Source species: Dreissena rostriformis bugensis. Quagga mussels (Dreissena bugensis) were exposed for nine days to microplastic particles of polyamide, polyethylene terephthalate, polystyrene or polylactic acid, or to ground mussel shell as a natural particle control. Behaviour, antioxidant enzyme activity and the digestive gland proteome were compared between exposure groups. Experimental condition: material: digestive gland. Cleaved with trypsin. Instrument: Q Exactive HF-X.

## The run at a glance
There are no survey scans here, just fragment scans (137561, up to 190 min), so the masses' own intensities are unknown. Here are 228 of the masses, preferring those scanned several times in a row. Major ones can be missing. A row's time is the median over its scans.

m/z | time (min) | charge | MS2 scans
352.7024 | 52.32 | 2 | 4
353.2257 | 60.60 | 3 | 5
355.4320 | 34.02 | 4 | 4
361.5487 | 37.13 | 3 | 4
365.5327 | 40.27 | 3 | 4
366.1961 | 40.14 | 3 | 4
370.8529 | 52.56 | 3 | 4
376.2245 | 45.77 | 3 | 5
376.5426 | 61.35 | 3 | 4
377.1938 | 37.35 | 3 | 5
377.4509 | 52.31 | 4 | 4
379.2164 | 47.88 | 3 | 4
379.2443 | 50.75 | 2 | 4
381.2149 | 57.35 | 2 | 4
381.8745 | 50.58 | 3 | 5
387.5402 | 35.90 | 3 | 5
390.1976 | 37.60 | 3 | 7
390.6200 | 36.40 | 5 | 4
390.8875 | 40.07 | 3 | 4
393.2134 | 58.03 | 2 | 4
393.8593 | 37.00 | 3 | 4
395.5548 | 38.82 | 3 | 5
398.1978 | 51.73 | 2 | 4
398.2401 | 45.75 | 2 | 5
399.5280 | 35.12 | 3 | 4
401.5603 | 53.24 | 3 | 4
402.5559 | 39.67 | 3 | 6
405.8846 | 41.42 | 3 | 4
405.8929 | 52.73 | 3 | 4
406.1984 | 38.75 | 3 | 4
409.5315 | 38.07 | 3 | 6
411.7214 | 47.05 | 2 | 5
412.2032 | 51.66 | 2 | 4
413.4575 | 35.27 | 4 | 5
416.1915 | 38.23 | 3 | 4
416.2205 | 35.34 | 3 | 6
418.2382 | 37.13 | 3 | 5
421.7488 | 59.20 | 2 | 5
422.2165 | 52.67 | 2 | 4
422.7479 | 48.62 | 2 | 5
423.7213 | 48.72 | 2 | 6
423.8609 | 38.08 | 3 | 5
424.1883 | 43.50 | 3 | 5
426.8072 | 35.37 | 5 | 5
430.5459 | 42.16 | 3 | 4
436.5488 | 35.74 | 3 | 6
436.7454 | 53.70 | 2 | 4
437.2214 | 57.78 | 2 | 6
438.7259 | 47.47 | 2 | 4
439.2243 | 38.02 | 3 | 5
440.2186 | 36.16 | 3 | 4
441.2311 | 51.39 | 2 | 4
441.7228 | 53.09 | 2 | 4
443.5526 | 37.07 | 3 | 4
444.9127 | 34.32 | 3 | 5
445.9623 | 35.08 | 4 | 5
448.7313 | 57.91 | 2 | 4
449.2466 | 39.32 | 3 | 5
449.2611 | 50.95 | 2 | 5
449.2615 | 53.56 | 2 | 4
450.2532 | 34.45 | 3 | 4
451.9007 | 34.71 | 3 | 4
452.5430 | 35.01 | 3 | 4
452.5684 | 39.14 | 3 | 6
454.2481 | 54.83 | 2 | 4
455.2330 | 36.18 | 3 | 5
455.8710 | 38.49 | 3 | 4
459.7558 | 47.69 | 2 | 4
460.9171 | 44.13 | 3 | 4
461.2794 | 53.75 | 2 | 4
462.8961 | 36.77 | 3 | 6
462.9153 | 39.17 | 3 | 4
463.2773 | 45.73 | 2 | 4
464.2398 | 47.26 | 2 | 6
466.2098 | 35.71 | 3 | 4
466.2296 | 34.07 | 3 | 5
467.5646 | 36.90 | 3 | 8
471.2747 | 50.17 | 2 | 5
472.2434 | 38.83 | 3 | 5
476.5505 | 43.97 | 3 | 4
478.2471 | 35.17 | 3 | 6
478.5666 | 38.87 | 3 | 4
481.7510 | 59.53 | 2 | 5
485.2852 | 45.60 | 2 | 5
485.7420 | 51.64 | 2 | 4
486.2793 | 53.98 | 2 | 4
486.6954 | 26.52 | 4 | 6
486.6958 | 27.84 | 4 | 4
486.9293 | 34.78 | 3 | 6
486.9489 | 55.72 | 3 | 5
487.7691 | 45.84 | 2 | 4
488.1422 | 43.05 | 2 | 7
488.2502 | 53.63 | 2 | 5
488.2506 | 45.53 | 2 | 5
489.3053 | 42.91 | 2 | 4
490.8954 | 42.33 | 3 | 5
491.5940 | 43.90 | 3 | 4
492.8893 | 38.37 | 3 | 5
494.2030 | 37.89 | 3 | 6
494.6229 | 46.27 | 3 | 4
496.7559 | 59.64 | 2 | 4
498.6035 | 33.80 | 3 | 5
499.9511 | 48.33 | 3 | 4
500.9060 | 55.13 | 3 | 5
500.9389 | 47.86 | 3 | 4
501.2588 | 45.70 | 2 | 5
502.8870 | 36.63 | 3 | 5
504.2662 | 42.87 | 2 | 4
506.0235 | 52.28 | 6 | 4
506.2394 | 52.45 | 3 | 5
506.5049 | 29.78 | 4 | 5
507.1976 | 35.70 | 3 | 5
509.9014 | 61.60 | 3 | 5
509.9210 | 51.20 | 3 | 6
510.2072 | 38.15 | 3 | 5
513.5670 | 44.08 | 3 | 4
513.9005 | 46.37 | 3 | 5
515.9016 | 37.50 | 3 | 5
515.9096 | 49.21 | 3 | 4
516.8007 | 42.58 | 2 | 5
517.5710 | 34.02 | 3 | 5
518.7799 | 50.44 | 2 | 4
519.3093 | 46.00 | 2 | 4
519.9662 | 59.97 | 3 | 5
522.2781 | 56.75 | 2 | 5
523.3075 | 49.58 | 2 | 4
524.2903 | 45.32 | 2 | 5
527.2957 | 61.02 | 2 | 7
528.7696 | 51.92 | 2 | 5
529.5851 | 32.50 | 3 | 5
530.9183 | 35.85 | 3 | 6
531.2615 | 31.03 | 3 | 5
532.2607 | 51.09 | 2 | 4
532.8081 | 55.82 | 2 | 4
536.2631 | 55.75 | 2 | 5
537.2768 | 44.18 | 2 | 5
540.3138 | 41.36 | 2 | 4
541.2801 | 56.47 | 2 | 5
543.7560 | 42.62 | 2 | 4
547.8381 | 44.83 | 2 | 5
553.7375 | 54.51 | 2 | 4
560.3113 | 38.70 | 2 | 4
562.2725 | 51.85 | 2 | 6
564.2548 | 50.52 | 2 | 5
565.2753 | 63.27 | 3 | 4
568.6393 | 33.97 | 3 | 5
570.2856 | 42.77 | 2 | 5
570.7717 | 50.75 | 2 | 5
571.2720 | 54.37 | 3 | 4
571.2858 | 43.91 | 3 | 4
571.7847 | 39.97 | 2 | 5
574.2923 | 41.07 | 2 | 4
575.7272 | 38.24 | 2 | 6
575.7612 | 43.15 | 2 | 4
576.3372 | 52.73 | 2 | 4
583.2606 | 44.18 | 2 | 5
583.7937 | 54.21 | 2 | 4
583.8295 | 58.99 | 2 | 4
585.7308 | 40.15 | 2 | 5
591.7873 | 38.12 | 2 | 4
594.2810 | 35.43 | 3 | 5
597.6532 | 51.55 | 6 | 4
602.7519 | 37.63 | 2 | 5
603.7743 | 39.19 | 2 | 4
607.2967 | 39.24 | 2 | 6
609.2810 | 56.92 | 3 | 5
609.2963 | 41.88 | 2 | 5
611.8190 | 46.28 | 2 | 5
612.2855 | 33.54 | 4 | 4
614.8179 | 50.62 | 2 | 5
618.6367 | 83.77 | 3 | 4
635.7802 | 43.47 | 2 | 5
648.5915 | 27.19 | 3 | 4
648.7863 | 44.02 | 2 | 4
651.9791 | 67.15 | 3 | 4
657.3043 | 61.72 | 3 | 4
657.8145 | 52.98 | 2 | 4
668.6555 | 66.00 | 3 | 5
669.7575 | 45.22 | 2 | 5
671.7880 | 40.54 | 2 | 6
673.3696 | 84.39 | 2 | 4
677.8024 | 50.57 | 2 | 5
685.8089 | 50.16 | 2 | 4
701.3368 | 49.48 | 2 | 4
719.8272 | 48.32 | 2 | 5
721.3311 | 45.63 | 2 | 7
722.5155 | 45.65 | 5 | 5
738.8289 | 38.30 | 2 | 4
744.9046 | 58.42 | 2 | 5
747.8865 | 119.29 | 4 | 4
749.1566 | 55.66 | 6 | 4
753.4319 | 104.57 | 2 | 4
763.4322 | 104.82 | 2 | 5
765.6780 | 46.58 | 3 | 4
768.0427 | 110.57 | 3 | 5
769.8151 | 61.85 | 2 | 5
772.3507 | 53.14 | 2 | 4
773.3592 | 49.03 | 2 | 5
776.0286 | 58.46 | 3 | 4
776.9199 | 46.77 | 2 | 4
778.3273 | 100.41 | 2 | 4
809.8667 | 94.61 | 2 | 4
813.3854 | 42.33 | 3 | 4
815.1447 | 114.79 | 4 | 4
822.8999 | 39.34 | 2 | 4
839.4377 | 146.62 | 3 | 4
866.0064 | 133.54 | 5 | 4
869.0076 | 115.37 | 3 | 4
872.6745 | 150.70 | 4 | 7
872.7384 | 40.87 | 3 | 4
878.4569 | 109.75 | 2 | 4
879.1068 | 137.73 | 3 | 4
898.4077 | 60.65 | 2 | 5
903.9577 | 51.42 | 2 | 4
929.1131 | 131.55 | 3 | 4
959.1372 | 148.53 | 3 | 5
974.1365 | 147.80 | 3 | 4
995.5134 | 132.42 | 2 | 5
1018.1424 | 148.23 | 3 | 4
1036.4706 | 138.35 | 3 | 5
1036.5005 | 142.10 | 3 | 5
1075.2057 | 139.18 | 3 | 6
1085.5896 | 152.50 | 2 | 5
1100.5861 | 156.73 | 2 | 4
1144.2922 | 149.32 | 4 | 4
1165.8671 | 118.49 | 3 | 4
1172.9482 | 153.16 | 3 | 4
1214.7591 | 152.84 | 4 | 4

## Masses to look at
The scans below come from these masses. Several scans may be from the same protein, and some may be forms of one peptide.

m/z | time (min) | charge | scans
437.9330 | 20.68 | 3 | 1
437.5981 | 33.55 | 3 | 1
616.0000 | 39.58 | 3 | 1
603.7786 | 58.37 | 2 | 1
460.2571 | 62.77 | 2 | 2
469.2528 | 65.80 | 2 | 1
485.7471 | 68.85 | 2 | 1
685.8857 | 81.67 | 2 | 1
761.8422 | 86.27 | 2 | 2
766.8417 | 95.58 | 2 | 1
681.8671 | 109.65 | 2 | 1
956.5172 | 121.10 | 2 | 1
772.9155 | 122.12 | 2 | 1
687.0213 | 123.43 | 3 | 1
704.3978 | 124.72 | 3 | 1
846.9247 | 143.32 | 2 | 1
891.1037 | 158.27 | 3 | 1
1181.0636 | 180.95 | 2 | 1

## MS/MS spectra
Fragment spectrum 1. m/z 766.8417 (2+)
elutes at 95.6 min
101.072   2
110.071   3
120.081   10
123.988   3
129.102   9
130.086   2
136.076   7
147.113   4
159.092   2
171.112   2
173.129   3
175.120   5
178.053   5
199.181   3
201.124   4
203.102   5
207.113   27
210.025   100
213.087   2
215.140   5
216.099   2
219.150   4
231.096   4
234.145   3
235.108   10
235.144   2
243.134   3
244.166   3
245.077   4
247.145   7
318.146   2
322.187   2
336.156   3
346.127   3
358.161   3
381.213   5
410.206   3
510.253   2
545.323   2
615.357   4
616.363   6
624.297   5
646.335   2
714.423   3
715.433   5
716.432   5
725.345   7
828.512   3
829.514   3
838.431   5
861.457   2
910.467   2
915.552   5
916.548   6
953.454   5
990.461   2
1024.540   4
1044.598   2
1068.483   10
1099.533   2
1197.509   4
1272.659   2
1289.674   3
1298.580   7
Assignments: 147.113 [y1 +K]; 234.145 [y2 +S]; 381.213 [y3 +F]; 510.253 [y4 +E]; 624.297 [y5 +N]; 725.345 [y6 +T]; 838.431 [y7 +L]; 953.454 [y8 +D]; 1068.483 [y9 +D]; 1298.580 [y11 +TE]; 235.108 [b2 +SF]; 336.156 [b3 +T]; 129.102 [y1-H2O]; 130.086 [y1-NH3]; 318.146 [b3-H2O]; 207.113 [a2]; 346.127 [int(TED)]; 120.081 [imm. F]
Best hit: SFTEDDLTNEFSK
Assignment confidence: confident, 99%
Next best: none close
Protein: RRM domain-containing protein (DPMN_064743, A0A9D4CCS4, Dreissena polymorpha)

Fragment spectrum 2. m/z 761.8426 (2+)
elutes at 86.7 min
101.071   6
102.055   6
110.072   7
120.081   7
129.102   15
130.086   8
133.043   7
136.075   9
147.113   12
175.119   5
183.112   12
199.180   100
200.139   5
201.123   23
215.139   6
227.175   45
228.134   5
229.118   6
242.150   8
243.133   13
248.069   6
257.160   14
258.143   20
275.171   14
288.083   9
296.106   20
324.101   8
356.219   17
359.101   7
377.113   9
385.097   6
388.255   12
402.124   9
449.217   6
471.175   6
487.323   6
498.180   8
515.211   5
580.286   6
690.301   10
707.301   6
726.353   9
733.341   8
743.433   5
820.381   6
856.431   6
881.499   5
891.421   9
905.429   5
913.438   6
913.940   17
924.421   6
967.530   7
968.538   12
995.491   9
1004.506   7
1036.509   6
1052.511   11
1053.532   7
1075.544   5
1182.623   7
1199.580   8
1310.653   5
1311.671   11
Assignments: 147.113 [y1 +K]; 449.217 [y4 +MNG]; 707.301 [y6 +EE]; 820.381 [y7 +L]; 891.421 [y8 +A]; 1004.506 [y9 +L]; 1075.544 [y10 +A]; 248.069 [b2 +C(+57.02)S]; 377.113 [b3 +E]; 129.102 [y1-H2O]; 130.086 [y1-NH3]; 359.101 [b3-H2O]; 133.043 [a1]; 102.055 [imm. E]
Best hit: C(+57.02)SEAALALEEMNGK
Assignment confidence: probable, 90%
Next best: none close
Protein: RRM domain-containing protein (DPMN_064743, A0A9D4CCS4, Dreissena polymorpha)

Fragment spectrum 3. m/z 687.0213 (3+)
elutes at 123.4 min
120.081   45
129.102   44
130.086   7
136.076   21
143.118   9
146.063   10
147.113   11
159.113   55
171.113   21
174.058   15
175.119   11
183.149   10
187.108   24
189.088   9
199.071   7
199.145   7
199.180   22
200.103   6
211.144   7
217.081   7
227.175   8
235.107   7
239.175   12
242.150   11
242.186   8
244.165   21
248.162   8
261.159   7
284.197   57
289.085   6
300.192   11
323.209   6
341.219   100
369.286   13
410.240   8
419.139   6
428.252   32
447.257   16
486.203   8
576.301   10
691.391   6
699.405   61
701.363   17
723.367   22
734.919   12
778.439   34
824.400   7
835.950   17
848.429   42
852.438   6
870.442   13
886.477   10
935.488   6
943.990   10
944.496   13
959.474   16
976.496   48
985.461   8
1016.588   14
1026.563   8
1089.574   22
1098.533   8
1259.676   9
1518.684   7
Assignments: 147.113 [y1 +K]; 248.162 [y2 +T]; 447.257 [y4 +AQ]; 576.301 [y5 +E]; 723.367 [y6 +F]; 870.442 [y7 +F]; 1518.684 [y12]; 187.108 [b2 +SV]; 300.192 [b3 +I]; 1026.563 [b9]; 129.102 [y1-H2O]; 130.086 [y1-NH3]; 852.438 [y7-H2O]; 159.113 [a2]; 486.203 [int(PIC(+57.02)D)]; 120.081 [imm. F]; 136.076 [imm. Y]
Best hit: SVILKPIC(+57.02)DYFFEAQTK
Assignment confidence: confident, 99%
Next best: none close
Protein: MHD domain-containing protein (DPMN_056118, A0A9D4HR79, Dreissena polymorpha)
Likely co-fragmented peptide: IGLIQFC(+57.02)ISPPK [z=2] - 171.113 [b2]; 244.165 [y2]; 284.197 [b3]; 341.219 [y3]; 428.252 [y4]; 701.363 [y6]; 848.429 [y7]; 976.496 [y8]; 1089.574 [y9]; 1259.676 [y11]

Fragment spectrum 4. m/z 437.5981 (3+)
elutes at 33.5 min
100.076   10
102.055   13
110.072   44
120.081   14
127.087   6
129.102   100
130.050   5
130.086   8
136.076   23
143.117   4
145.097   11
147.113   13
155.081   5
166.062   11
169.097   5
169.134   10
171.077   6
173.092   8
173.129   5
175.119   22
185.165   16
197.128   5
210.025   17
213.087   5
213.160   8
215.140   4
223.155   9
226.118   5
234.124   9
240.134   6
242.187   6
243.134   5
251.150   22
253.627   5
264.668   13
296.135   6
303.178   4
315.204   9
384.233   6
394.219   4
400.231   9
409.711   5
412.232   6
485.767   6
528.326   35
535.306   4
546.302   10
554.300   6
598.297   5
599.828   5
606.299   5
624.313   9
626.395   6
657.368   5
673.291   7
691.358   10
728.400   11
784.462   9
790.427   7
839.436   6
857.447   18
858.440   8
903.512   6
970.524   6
Assignments: 147.113 [y1 +K]; 528.326 [y4 +PQR]; 264.668 [y4^2]; 657.368 [y5 +E]; 728.400 [y6 +A]; 857.447 [y7 +E]; 970.524 [y8 +I]; 485.767 [y8^2]; 535.306 [y9^2 +V]; 242.187 [b2 +LK]; 129.102 [y1-H2O]; 130.086 [y1-NH3]; 839.436 [y7-H2O]; 102.055 [imm. E]
Best hit: LKVIEAEPQRK
Assignment confidence: confident, 99%
Next best: none close
Protein: RRM domain-containing protein (DPMN_064743, A0A9D4CCS4, Dreissena polymorpha)

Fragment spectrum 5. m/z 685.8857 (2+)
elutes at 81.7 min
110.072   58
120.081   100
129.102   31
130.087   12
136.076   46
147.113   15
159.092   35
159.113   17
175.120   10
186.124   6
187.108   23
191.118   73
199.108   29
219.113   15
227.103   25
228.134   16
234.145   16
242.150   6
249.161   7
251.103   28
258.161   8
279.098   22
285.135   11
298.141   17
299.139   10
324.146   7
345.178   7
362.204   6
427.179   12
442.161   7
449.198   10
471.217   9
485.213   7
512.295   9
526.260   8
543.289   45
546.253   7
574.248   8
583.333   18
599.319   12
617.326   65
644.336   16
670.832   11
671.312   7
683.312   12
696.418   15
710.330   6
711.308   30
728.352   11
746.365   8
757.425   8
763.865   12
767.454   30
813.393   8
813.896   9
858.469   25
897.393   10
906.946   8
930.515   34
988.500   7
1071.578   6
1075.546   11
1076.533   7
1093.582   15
Assignments: 147.113 [y1 +K]; 543.289 [y5]; 644.336 [y6 +T]; 757.425 [y7 +L]; 858.469 [y8 +T]; 1071.578 [y10 +NV]; 187.108 [b2 +SV]; 129.102 [y1-H2O]; 130.087 [y1-NH3]; 186.124 [y2-H2O]; 526.260 [y5-NH3]; 159.113 [a2]
Best hit: SVLNVTLTPNQGK
Assignment confidence: probable, 90%
Next best: none close
Protein: MHD domain-containing protein (DPMN_056118, A0A9D4HR79, Dreissena polymorpha)

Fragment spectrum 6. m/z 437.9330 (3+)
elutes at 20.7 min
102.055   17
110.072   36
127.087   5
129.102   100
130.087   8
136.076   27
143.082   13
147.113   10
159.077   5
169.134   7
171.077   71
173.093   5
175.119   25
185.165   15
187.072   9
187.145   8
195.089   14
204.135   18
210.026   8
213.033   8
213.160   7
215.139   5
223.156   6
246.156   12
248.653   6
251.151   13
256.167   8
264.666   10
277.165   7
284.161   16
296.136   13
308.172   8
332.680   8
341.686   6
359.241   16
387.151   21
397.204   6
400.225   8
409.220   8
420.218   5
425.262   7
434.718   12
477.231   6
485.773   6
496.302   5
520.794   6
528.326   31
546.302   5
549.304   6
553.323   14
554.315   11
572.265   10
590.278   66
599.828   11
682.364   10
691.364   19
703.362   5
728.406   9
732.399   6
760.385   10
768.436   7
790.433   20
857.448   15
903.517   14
Assignments: 147.113 [y1 +K]; 528.326 [y4 +PQR]; 264.666 [y4^2]; 728.406 [y6 +AE]; 857.448 [y7 +E]; 485.773 [y8^2 +I]; 129.102 [y1-H2O]; 130.087 [y1-NH3]; 102.055 [imm. E]
Best hit: LKVIEAEPQRK picked at isotope +1
Assignment confidence: likely, 80%
Next best: none close
Protein: RRM domain-containing protein (DPMN_064743, A0A9D4CCS4, Dreissena polymorpha), if the peptide is right

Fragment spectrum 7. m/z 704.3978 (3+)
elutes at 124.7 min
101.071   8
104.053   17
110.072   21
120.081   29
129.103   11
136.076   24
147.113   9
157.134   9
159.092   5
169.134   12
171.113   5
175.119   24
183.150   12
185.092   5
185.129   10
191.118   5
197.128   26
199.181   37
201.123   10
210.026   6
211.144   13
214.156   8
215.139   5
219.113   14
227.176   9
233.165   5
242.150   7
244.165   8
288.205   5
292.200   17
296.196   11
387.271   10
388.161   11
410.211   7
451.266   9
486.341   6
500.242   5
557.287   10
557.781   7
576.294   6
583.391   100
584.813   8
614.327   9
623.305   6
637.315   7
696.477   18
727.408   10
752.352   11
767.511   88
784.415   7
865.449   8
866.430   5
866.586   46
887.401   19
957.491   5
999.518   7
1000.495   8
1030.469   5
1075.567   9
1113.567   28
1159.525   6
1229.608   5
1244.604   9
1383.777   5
Assignments: 175.119 [y1 +R]; 288.205 [y2 +L]; 387.271 [y3 +V]; 486.341 [y4 +V]; 583.391 [y5 +P]; 292.200 [y5^2]; 696.477 [y6 +I]; 767.511 [y7 +A]; 866.586 [y8 +V]; 1383.777 [y13]; 227.176 [b2 +LL]; 614.327 [b5 +SYH]; 727.408 [b6 +I]; 999.518 [b9 +GTN]; 1113.567 [b10 +N]; 557.287 [b10^2]; 1244.604 [b11 +M]; 296.196 [b3-H2O]; 199.181 [a2]; 157.134 [int(AI-CO)]; 169.134 [int(PV-CO)]; 171.113 [int(IG)]; 183.150 [int(IP-CO)]; 185.129 [int(AI)]; 197.128 [int(PV)]; 201.123 [int(LS)]; 211.144 [int(IP)]; 388.161 [int(SYH)]; 104.053 [imm. M]; 110.072 [imm. H]; 136.076 [imm. Y]
Best hit: LLSYHIGTNNMVAIPVVLR picked at isotope +1
Assignment confidence: confident, 99%
Next best: none close
Protein: MHD domain-containing protein (DPMN_056118, A0A9D4HR79, Dreissena polymorpha)

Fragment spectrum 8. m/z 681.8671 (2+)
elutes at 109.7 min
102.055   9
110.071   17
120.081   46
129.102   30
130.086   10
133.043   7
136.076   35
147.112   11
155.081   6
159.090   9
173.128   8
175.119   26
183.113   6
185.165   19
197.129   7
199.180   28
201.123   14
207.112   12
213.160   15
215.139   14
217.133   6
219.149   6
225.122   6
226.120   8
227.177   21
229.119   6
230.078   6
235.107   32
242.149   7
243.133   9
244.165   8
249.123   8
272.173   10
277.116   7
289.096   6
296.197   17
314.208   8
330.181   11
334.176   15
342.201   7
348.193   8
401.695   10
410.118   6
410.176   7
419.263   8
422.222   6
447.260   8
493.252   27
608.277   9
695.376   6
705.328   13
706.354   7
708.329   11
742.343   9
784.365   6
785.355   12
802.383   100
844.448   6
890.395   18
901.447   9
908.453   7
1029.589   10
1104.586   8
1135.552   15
Assignments: 175.119 [y1 +R]; 493.252 [y4 +GNF]; 608.277 [y5 +D]; 705.328 [y6 +P]; 802.383 [y7 +P]; 401.695 [y7^2]; 901.447 [y8 +V]; 1135.552 [y10 +SF]; 227.177 [b2 +IL]; 314.208 [b3 +S]; 784.365 [y7-H2O]; 785.355 [y7-NH3]; 296.197 [b3-H2O]; 199.180 [a2]; 173.128 [int(LS-CO)]; 183.113 [int(LS-H2O)]; 197.129 [int(VP)]; 201.123 [int(LS)]; 207.112 [int(SF-CO)]; 235.107 [int(SF)]; 330.181 [int(LSF-H2O)]; 334.176 [int(SFV)]; 348.193 [int(LSF)]; 447.260 [int(LSFV)]; 120.081 [imm. F]
Best hit: ILSFVPPDGNFR picked at isotope +1
Assignment confidence: confident, 99%
Next best: none close
Protein: MHD domain-containing protein (DPMN_056118, A0A9D4HR79, Dreissena polymorpha)

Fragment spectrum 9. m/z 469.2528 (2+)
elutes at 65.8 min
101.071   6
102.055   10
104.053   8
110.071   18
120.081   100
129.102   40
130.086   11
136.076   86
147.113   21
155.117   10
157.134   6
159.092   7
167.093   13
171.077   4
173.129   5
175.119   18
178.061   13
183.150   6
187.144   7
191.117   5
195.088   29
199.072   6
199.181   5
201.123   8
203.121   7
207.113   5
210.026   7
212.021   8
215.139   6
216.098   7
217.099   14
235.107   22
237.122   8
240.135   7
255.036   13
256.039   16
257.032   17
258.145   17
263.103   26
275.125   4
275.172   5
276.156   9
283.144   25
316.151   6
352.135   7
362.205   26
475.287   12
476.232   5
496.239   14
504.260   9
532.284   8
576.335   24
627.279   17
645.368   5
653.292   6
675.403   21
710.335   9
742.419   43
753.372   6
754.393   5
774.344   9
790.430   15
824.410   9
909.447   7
Assignments: 147.113 [y1 +K]; 275.172 [y2 +Q]; 362.205 [y3 +S]; 475.287 [y4 +I]; 576.335 [y5 +T]; 675.403 [y6 +V]; 790.430 [y7 +D]; 263.103 [b2 +FD]; 129.102 [y1-H2O]; 130.086 [y1-NH3]; 258.145 [y2-NH3]; 235.107 [a2]; 316.151 [int(DVT)]; 101.071 [imm. Q]; 120.081 [imm. F]
Best hit: FDVTISQK
Assignment confidence: confident, 99%
Next best: none close
Protein: MHD domain-containing protein (DPMN_056118, A0A9D4HR79, Dreissena polymorpha)

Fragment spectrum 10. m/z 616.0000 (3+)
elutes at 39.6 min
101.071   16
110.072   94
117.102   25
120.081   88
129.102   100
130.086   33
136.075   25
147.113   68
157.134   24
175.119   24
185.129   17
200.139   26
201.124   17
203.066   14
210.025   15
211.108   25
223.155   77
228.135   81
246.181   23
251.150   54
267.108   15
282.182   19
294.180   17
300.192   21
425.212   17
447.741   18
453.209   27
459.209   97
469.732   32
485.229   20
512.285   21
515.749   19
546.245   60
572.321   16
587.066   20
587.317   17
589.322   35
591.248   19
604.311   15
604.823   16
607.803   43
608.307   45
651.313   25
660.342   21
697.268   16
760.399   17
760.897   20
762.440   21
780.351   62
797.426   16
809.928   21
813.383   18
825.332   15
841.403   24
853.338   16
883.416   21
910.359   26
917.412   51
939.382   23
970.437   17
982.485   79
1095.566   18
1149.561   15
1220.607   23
Assignments: 147.113 [y1 +K]; 589.322 [y5]; 1149.561 [y10]; 1220.607 [y11 +A]; 660.342 [y12^2 +V]; 760.399 [y14^2 +SL]; 809.928 [y15^2 +V]; 228.135 [b2 +VQ]; 129.102 [y1-H2O]; 130.086 [y1-NH3]; 211.108 [b2-NH3]; 200.139 [a2]; 282.182 [int(VSL-H2O)]; 300.192 [int(VSL)]; 101.071 [imm. Q]; 110.072 [imm. H]; 760.897 [y14^2 isotope]
Best hit: VQVSLVAEDSTKPHAHK
Assignment confidence: probable, 90%
Next best: none close
Protein: RHD domain-containing protein (DPMN_026816, A0A9D4LVX5, Dreissena polymorpha)

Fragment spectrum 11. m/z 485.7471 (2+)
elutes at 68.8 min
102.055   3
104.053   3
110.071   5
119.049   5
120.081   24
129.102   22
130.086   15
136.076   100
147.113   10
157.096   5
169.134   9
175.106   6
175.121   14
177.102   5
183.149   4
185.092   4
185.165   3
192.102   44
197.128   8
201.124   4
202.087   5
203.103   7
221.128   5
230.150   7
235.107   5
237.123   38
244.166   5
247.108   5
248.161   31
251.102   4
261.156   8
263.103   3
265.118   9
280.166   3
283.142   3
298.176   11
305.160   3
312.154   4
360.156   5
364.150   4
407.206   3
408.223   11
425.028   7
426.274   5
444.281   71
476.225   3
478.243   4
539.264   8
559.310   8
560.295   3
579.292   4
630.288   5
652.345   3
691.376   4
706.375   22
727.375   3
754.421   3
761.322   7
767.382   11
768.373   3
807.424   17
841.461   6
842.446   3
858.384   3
Assignments: 147.113 [y1 +K]; 248.161 [y2 +T]; 444.281 [y4 +PV]; 559.310 [y5 +D]; 706.375 [y6 +F]; 807.424 [y7 +T]; 265.118 [b2 +YT]; 129.102 [y1-H2O]; 130.086 [y1-NH3]; 230.150 [y2-H2O]; 426.274 [y4-H2O]; 247.108 [b2-H2O]; 237.123 [a2]; 169.134 [int(PV-CO)]; 197.128 [int(PV)]; 201.124 [int(VT)]; 235.107 [int(FD-CO)]; 263.103 [int(FD)]; 280.166 [int(PVT-H2O)]; 298.176 [int(PVT)]; 312.154 [int(DPV)]; 360.156 [int(FDP)]; 364.150 [int(TFD)]; 120.081 [imm. F]; 136.076 [imm. Y]
Best hit: YTFDPVTK
Assignment confidence: confident, 99%
Next best: none close
Protein: MHD domain-containing protein (DPMN_056118, A0A9D4HR79, Dreissena polymorpha)

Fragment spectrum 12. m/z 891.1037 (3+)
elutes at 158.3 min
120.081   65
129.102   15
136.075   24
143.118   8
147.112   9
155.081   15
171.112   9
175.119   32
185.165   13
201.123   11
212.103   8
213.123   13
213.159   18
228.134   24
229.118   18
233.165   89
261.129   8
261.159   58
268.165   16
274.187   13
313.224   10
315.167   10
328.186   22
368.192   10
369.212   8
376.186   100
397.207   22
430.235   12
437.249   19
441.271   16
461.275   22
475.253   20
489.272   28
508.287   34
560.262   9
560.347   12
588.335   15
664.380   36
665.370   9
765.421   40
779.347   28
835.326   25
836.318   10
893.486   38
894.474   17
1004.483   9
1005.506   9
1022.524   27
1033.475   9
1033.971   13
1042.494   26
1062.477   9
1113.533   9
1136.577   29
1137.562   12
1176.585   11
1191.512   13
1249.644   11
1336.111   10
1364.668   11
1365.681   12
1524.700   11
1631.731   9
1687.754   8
Assignments: 175.119 [y1 +R]; 274.187 [y2 +V]; 437.249 [y3 +Y]; 508.287 [y4 +A]; 664.380 [y6 +GV]; 765.421 [y7 +T]; 893.486 [y8 +Q]; 1022.524 [y9 +E]; 1136.577 [y10 +N]; 1249.644 [y11 +L]; 1364.668 [y12 +D]; 1524.700 [y13 +C(+57.02)]; 1687.754 [y14 +Y]; 1042.494 [y18^2]; 261.159 [b2 +LF]; 376.186 [b3 +D]; 489.272 [b4 +L]; 588.335 [b5 +V]; 1005.506 [y9-NH3]; 1033.475 [y18-H2O^2]; 1033.971 [y18-NH3^2]; 233.165 [a2]; 461.275 [a4]; 143.118 [int(GL-CO)]; 155.081 [int(PG)]; 171.112 [int(GL)]; 185.165 [int(LV-CO)]; 201.123 [int(DL-CO)]; 213.159 [int(LV)]; 228.134 [int(LN)]; 229.118 [int(DL)]; 268.165 [int(PGL)]; 328.186 [int(DLV)]; 397.207 [int(PGLE)]; 475.253 [int(FDLV)]; 120.081 [imm. F]; 136.075 [imm. Y]; 1365.681 [y12 isotope]
Best hit: LFDLVPGLEYC(+57.02)DLNEQTGVAYVR
Assignment confidence: confident, 99%
Next best: none close
Protein: RRM domain-containing protein (DPMN_064743, A0A9D4CCS4, Dreissena polymorpha)

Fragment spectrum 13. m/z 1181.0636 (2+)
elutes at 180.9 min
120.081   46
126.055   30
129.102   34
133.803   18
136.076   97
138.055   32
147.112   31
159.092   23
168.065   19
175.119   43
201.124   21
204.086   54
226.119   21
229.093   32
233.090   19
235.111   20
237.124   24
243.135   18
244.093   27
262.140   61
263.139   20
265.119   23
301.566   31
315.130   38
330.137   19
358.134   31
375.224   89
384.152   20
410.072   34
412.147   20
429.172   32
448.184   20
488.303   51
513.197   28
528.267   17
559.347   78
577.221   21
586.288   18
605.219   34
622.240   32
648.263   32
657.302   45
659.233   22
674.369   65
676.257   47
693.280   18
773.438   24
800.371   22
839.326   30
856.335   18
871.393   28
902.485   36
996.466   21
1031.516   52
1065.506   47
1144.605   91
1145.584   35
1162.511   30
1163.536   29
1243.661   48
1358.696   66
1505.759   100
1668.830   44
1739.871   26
Assignments: 147.112 [y1 +K]; 262.140 [y2 +D]; 375.224 [y3 +I]; 488.303 [y4 +I]; 559.347 [y5 +A]; 674.369 [y6 +D]; 773.438 [y7 +V]; 902.485 [y8 +E]; 1031.516 [y9 +E]; 1144.605 [y10 +I]; 1243.661 [y11 +V]; 1358.696 [y12 +D]; 1505.759 [y13 +F]; 1668.830 [y14 +Y]; 1739.871 [y15 +A]; 265.119 [b2 +YT]; 622.240 [b5 +NNE]; 693.280 [b6 +A]; 856.335 [b7 +Y]; 129.102 [y1-H2O]; 605.219 [b5-NH3]; 676.257 [b6-NH3]; 839.326 [b7-NH3]; 237.124 [a2]; 229.093 [int(NN)]; 244.093 [int(NE)]; 315.130 [int(NEA)]; 330.137 [int(TNN)]; 358.134 [int(NNE)]; 429.172 [int(NNEA)]; 120.081 [imm. F]; 136.076 [imm. Y]
Best hit: YTNNEAYFDVIEEVDAIIDK
Assignment confidence: confident, 99%
Next best: none close
Protein: MHD domain-containing protein (DPMN_056118, A0A9D4HR79, Dreissena polymorpha)

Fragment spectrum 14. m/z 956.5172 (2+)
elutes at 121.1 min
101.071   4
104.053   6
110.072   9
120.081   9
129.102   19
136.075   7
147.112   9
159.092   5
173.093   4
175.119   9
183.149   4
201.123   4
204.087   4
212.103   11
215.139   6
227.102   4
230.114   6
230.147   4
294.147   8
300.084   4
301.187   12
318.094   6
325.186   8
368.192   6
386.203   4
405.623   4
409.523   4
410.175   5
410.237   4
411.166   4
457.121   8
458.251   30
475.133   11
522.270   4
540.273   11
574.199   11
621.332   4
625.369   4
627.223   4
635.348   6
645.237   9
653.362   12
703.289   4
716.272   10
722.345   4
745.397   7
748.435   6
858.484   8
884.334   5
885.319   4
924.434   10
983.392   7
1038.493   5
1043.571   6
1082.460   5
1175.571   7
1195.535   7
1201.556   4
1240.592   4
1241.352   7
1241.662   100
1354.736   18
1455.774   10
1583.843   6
Assignments: 175.119 [y1 +R]; 458.251 [y3 +PW]; 745.397 [y6 +SSI]; 858.484 [y7 +L]; 1043.571 [y9 +GQ]; 1241.662 [y11 +PT]; 621.332 [y11^2]; 1354.736 [y12 +L]; 1455.774 [y13 +T]; 1583.843 [y15 +GA]; 173.093 [b2 +AT]; 230.114 [b3 +G]; 386.203 [b5 +VG]; 212.103 [b3-H2O]; 368.192 [b5-H2O]; 540.273 [b7-H2O]; 653.362 [b8-H2O]; 201.123 [int(LS)]; 215.139 [int(TL)]; 101.071 [imm. Q]; 159.092 [imm. W]
Best hit: ATGVGATLPTGQLSSIPWR
Assignment confidence: confident, 99%
Next best: none close
Protein: MHD domain-containing protein (DPMN_056118, A0A9D4HR79, Dreissena polymorpha)

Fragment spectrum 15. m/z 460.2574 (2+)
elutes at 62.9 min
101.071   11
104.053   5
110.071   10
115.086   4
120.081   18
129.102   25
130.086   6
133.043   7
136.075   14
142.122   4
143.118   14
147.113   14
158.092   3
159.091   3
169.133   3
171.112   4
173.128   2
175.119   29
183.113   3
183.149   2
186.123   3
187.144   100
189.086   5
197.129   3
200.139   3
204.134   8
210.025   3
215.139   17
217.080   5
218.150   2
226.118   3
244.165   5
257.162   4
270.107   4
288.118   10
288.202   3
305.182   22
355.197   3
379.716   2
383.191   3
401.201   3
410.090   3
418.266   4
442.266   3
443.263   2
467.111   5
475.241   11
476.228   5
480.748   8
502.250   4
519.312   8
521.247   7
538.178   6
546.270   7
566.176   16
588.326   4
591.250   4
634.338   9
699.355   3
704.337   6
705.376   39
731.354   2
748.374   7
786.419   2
Assignments: 147.113 [y1 +K]; 204.134 [y2 +G]; 305.182 [y3 +T]; 418.266 [y4 +I]; 519.312 [y5 +T]; 634.338 [y6 +D]; 705.376 [y7 +A]; 215.139 [b2 +TI]; 401.201 [b4 +AD]; 502.250 [b5 +T]; 129.102 [y1-H2O]; 130.086 [y1-NH3]; 186.123 [y2-H2O]; 197.129 [b2-H2O]; 383.191 [b4-H2O]; 187.144 [a2]; 189.086 [int(DT-CO)]; 217.080 [int(DT)]; 270.107 [int(ADT-H2O)]; 288.118 [int(ADT)]
Best hit: TIADTITGK
Assignment confidence: confident, 99%
Next best: none close
Protein: MHD domain-containing protein (DPMN_056118, A0A9D4HR79, Dreissena polymorpha)

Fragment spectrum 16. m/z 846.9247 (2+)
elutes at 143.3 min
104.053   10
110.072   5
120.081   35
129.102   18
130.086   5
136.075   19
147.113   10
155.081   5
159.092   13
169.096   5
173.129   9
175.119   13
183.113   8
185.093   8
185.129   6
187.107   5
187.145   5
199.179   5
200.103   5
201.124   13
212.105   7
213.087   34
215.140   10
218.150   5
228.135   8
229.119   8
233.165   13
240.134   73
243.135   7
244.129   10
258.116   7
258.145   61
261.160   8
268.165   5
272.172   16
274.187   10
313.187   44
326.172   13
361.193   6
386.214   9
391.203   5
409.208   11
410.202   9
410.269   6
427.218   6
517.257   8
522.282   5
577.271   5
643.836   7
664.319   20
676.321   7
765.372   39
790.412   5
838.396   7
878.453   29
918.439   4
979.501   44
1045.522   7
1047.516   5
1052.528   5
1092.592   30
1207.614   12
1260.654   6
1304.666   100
Assignments: 175.119 [y1 +R]; 272.172 [y2 +P]; 386.214 [y3 +N]; 517.257 [y4 +M]; 664.319 [y5 +F]; 765.372 [y6 +T]; 878.453 [y7 +L]; 979.501 [y8 +T]; 1092.592 [y9 +L]; 1207.614 [y10 +D]; 1304.666 [y11 +P]; 201.124 [b2 +LS]; 258.145 [b3 +G]; 643.836 [y11-H2O^2]; 183.113 [b2-H2O]; 240.134 [b3-H2O]; 173.129 [a2]; 185.093 [int(PD-CO)]; 187.145 [int(LT-CO)]; 212.105 [int(NP)]; 213.087 [int(PD)]; 215.140 [int(LT)]; 229.119 [int(DL)]; 326.172 [int(PDL)]; 427.218 [int(PDLT)]; 104.053 [imm. M]; 120.081 [imm. F]
Best hit: LSGMPDLTLTFMNPR
Assignment confidence: confident, 99%
Next best: none close
Protein: MHD domain-containing protein (DPMN_056118, A0A9D4HR79, Dreissena polymorpha)

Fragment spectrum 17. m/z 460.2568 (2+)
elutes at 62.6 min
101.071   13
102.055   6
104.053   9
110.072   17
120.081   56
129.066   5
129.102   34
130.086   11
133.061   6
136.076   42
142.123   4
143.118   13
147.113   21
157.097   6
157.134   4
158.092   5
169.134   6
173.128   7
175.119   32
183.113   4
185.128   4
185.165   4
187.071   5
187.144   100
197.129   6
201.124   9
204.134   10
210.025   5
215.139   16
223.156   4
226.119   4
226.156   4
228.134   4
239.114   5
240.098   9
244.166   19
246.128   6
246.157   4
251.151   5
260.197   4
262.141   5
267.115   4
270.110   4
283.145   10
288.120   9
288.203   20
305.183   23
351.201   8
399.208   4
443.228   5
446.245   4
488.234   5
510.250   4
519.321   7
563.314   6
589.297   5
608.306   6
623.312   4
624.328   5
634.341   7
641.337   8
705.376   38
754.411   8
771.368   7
The same precursor as scan 15 and at about the same time. Recurring here: that scan's b2, y1, y2, y3, y6 and y7.
Assignments: 147.113 [y1 +K]; 204.134 [y2 +G]; 305.183 [y3 +T]; 634.341 [y6 +DTI]; 705.376 [y7 +A]; 215.139 [b2 +TI]; 129.102 [y1-H2O]; 130.086 [y1-NH3]; 201.124 [y4-NH3^2]; 197.129 [b2-H2O]; 187.144 [a2]; 270.110 [int(ADT-H2O)]; 288.120 [int(ADT)]
Best hit: TIADTITGK
Assignment confidence: confident, 99%
Next best: none close
Protein: MHD domain-containing protein (DPMN_056118, A0A9D4HR79, Dreissena polymorpha)

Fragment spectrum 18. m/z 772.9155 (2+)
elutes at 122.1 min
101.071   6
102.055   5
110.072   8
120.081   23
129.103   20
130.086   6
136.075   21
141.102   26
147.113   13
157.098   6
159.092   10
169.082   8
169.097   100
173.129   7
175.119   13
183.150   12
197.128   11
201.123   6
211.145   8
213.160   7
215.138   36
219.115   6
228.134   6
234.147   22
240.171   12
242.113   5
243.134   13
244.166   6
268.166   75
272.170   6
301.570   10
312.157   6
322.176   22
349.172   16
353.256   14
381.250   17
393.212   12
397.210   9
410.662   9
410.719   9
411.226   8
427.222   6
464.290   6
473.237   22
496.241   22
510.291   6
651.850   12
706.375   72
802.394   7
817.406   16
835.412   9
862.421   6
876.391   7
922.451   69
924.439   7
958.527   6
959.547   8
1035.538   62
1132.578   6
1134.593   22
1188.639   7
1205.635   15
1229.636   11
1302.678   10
Assignments: nothing assigned
Best hit: no confident match

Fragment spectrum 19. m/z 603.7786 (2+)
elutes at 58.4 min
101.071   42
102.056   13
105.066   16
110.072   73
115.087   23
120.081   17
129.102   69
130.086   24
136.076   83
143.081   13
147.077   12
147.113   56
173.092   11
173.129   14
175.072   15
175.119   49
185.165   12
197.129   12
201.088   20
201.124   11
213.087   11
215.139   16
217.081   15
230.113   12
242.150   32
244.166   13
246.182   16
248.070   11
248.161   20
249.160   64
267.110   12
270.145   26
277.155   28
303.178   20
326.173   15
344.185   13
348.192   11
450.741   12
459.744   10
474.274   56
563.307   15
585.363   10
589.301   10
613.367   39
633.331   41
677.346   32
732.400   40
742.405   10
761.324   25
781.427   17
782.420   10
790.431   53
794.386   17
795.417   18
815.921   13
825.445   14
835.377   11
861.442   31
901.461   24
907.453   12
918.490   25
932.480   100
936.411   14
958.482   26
Assignments: 147.113 [y1 +K]; 246.182 [y2 +V]; 474.274 [y4 +PM]; 589.301 [y5 +D]; 835.377 [y7 +DM]; 936.411 [y8 +T]; 143.081 [b2 +AA]; 129.102 [y1-H2O]; 130.086 [y1-NH3]; 115.087 [a2]; 101.071 [imm. Q]
Best hit: AAQTDMDPMVK
Assignment confidence: probable, 90%
Next best: none close
Protein: RHD domain-containing protein (DPMN_026816, A0A9D4LVX5, Dreissena polymorpha)

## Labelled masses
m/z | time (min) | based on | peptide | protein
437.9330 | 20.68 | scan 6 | LKVIEAEPQRK picked at isotope +1 (uncertain) | RRM domain-containing protein (A0A9D4CCS4), if the peptide is right
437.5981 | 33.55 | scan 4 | LKVIEAEPQRK | RRM domain-containing protein (A0A9D4CCS4)
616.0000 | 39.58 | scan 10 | VQVSLVAEDSTKPHAHK | RHD domain-containing protein (A0A9D4LVX5)
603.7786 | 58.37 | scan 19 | AAQTDMDPMVK | RHD domain-containing protein (A0A9D4LVX5)
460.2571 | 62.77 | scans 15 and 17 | TIADTITGK | MHD domain-containing protein (A0A9D4HR79)
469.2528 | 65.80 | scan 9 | FDVTISQK | MHD domain-containing protein (A0A9D4HR79)
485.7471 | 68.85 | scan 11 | YTFDPVTK | MHD domain-containing protein (A0A9D4HR79)
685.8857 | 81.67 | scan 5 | SVLNVTLTPNQGK | MHD domain-containing protein (A0A9D4HR79)
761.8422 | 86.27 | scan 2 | C(+57.02)SEAALALEEMNGK | RRM domain-containing protein (A0A9D4CCS4)
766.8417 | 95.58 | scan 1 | SFTEDDLTNEFSK | RRM domain-containing protein (A0A9D4CCS4)
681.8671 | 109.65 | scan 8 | ILSFVPPDGNFR picked at isotope +1 | MHD domain-containing protein (A0A9D4HR79)
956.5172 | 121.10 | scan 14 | ATGVGATLPTGQLSSIPWR | MHD domain-containing protein (A0A9D4HR79)
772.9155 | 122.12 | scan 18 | not assigned | -
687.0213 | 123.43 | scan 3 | SVILKPIC(+57.02)DYFFEAQTK | MHD domain-containing protein (A0A9D4HR79)
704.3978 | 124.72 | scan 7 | LLSYHIGTNNMVAIPVVLR picked at isotope +1 | MHD domain-containing protein (A0A9D4HR79)
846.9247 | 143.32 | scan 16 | LSGMPDLTLTFMNPR | MHD domain-containing protein (A0A9D4HR79)
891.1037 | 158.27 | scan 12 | LFDLVPGLEYC(+57.02)DLNEQTGVAYVR | RRM domain-containing protein (A0A9D4CCS4)
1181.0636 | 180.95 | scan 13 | YTNNEAYFDVIEEVDAIIDK | MHD domain-containing protein (A0A9D4HR79)

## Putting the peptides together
- Scans 1, 2, 4 and 12: 4 peptides of RRM domain-containing protein (DPMN_064743, A0A9D4CCS4, Dreissena polymorpha). These scans cover residues 60-73, 114-126, 320-342 and 552-562 of its 577 residues. Scan 6 may belong here too.
- Scans 3, 5, 7, 8, 9, 11, 13, 14, 15, 16 and 17: 10 peptides of MHD domain-containing protein (DPMN_056118, A0A9D4HR79, Dreissena polymorpha). These scans cover residues 22-38, 142-169, 175-194, 213-227, 248-278, 291-298 and 317-337 of its 418 residues.
- Scans 10 and 19: 2 peptides of RHD domain-containing protein (DPMN_026816, A0A9D4LVX5, Dreissena polymorpha). These scans cover residues 97-113 and 837-847 of its 1347 residues.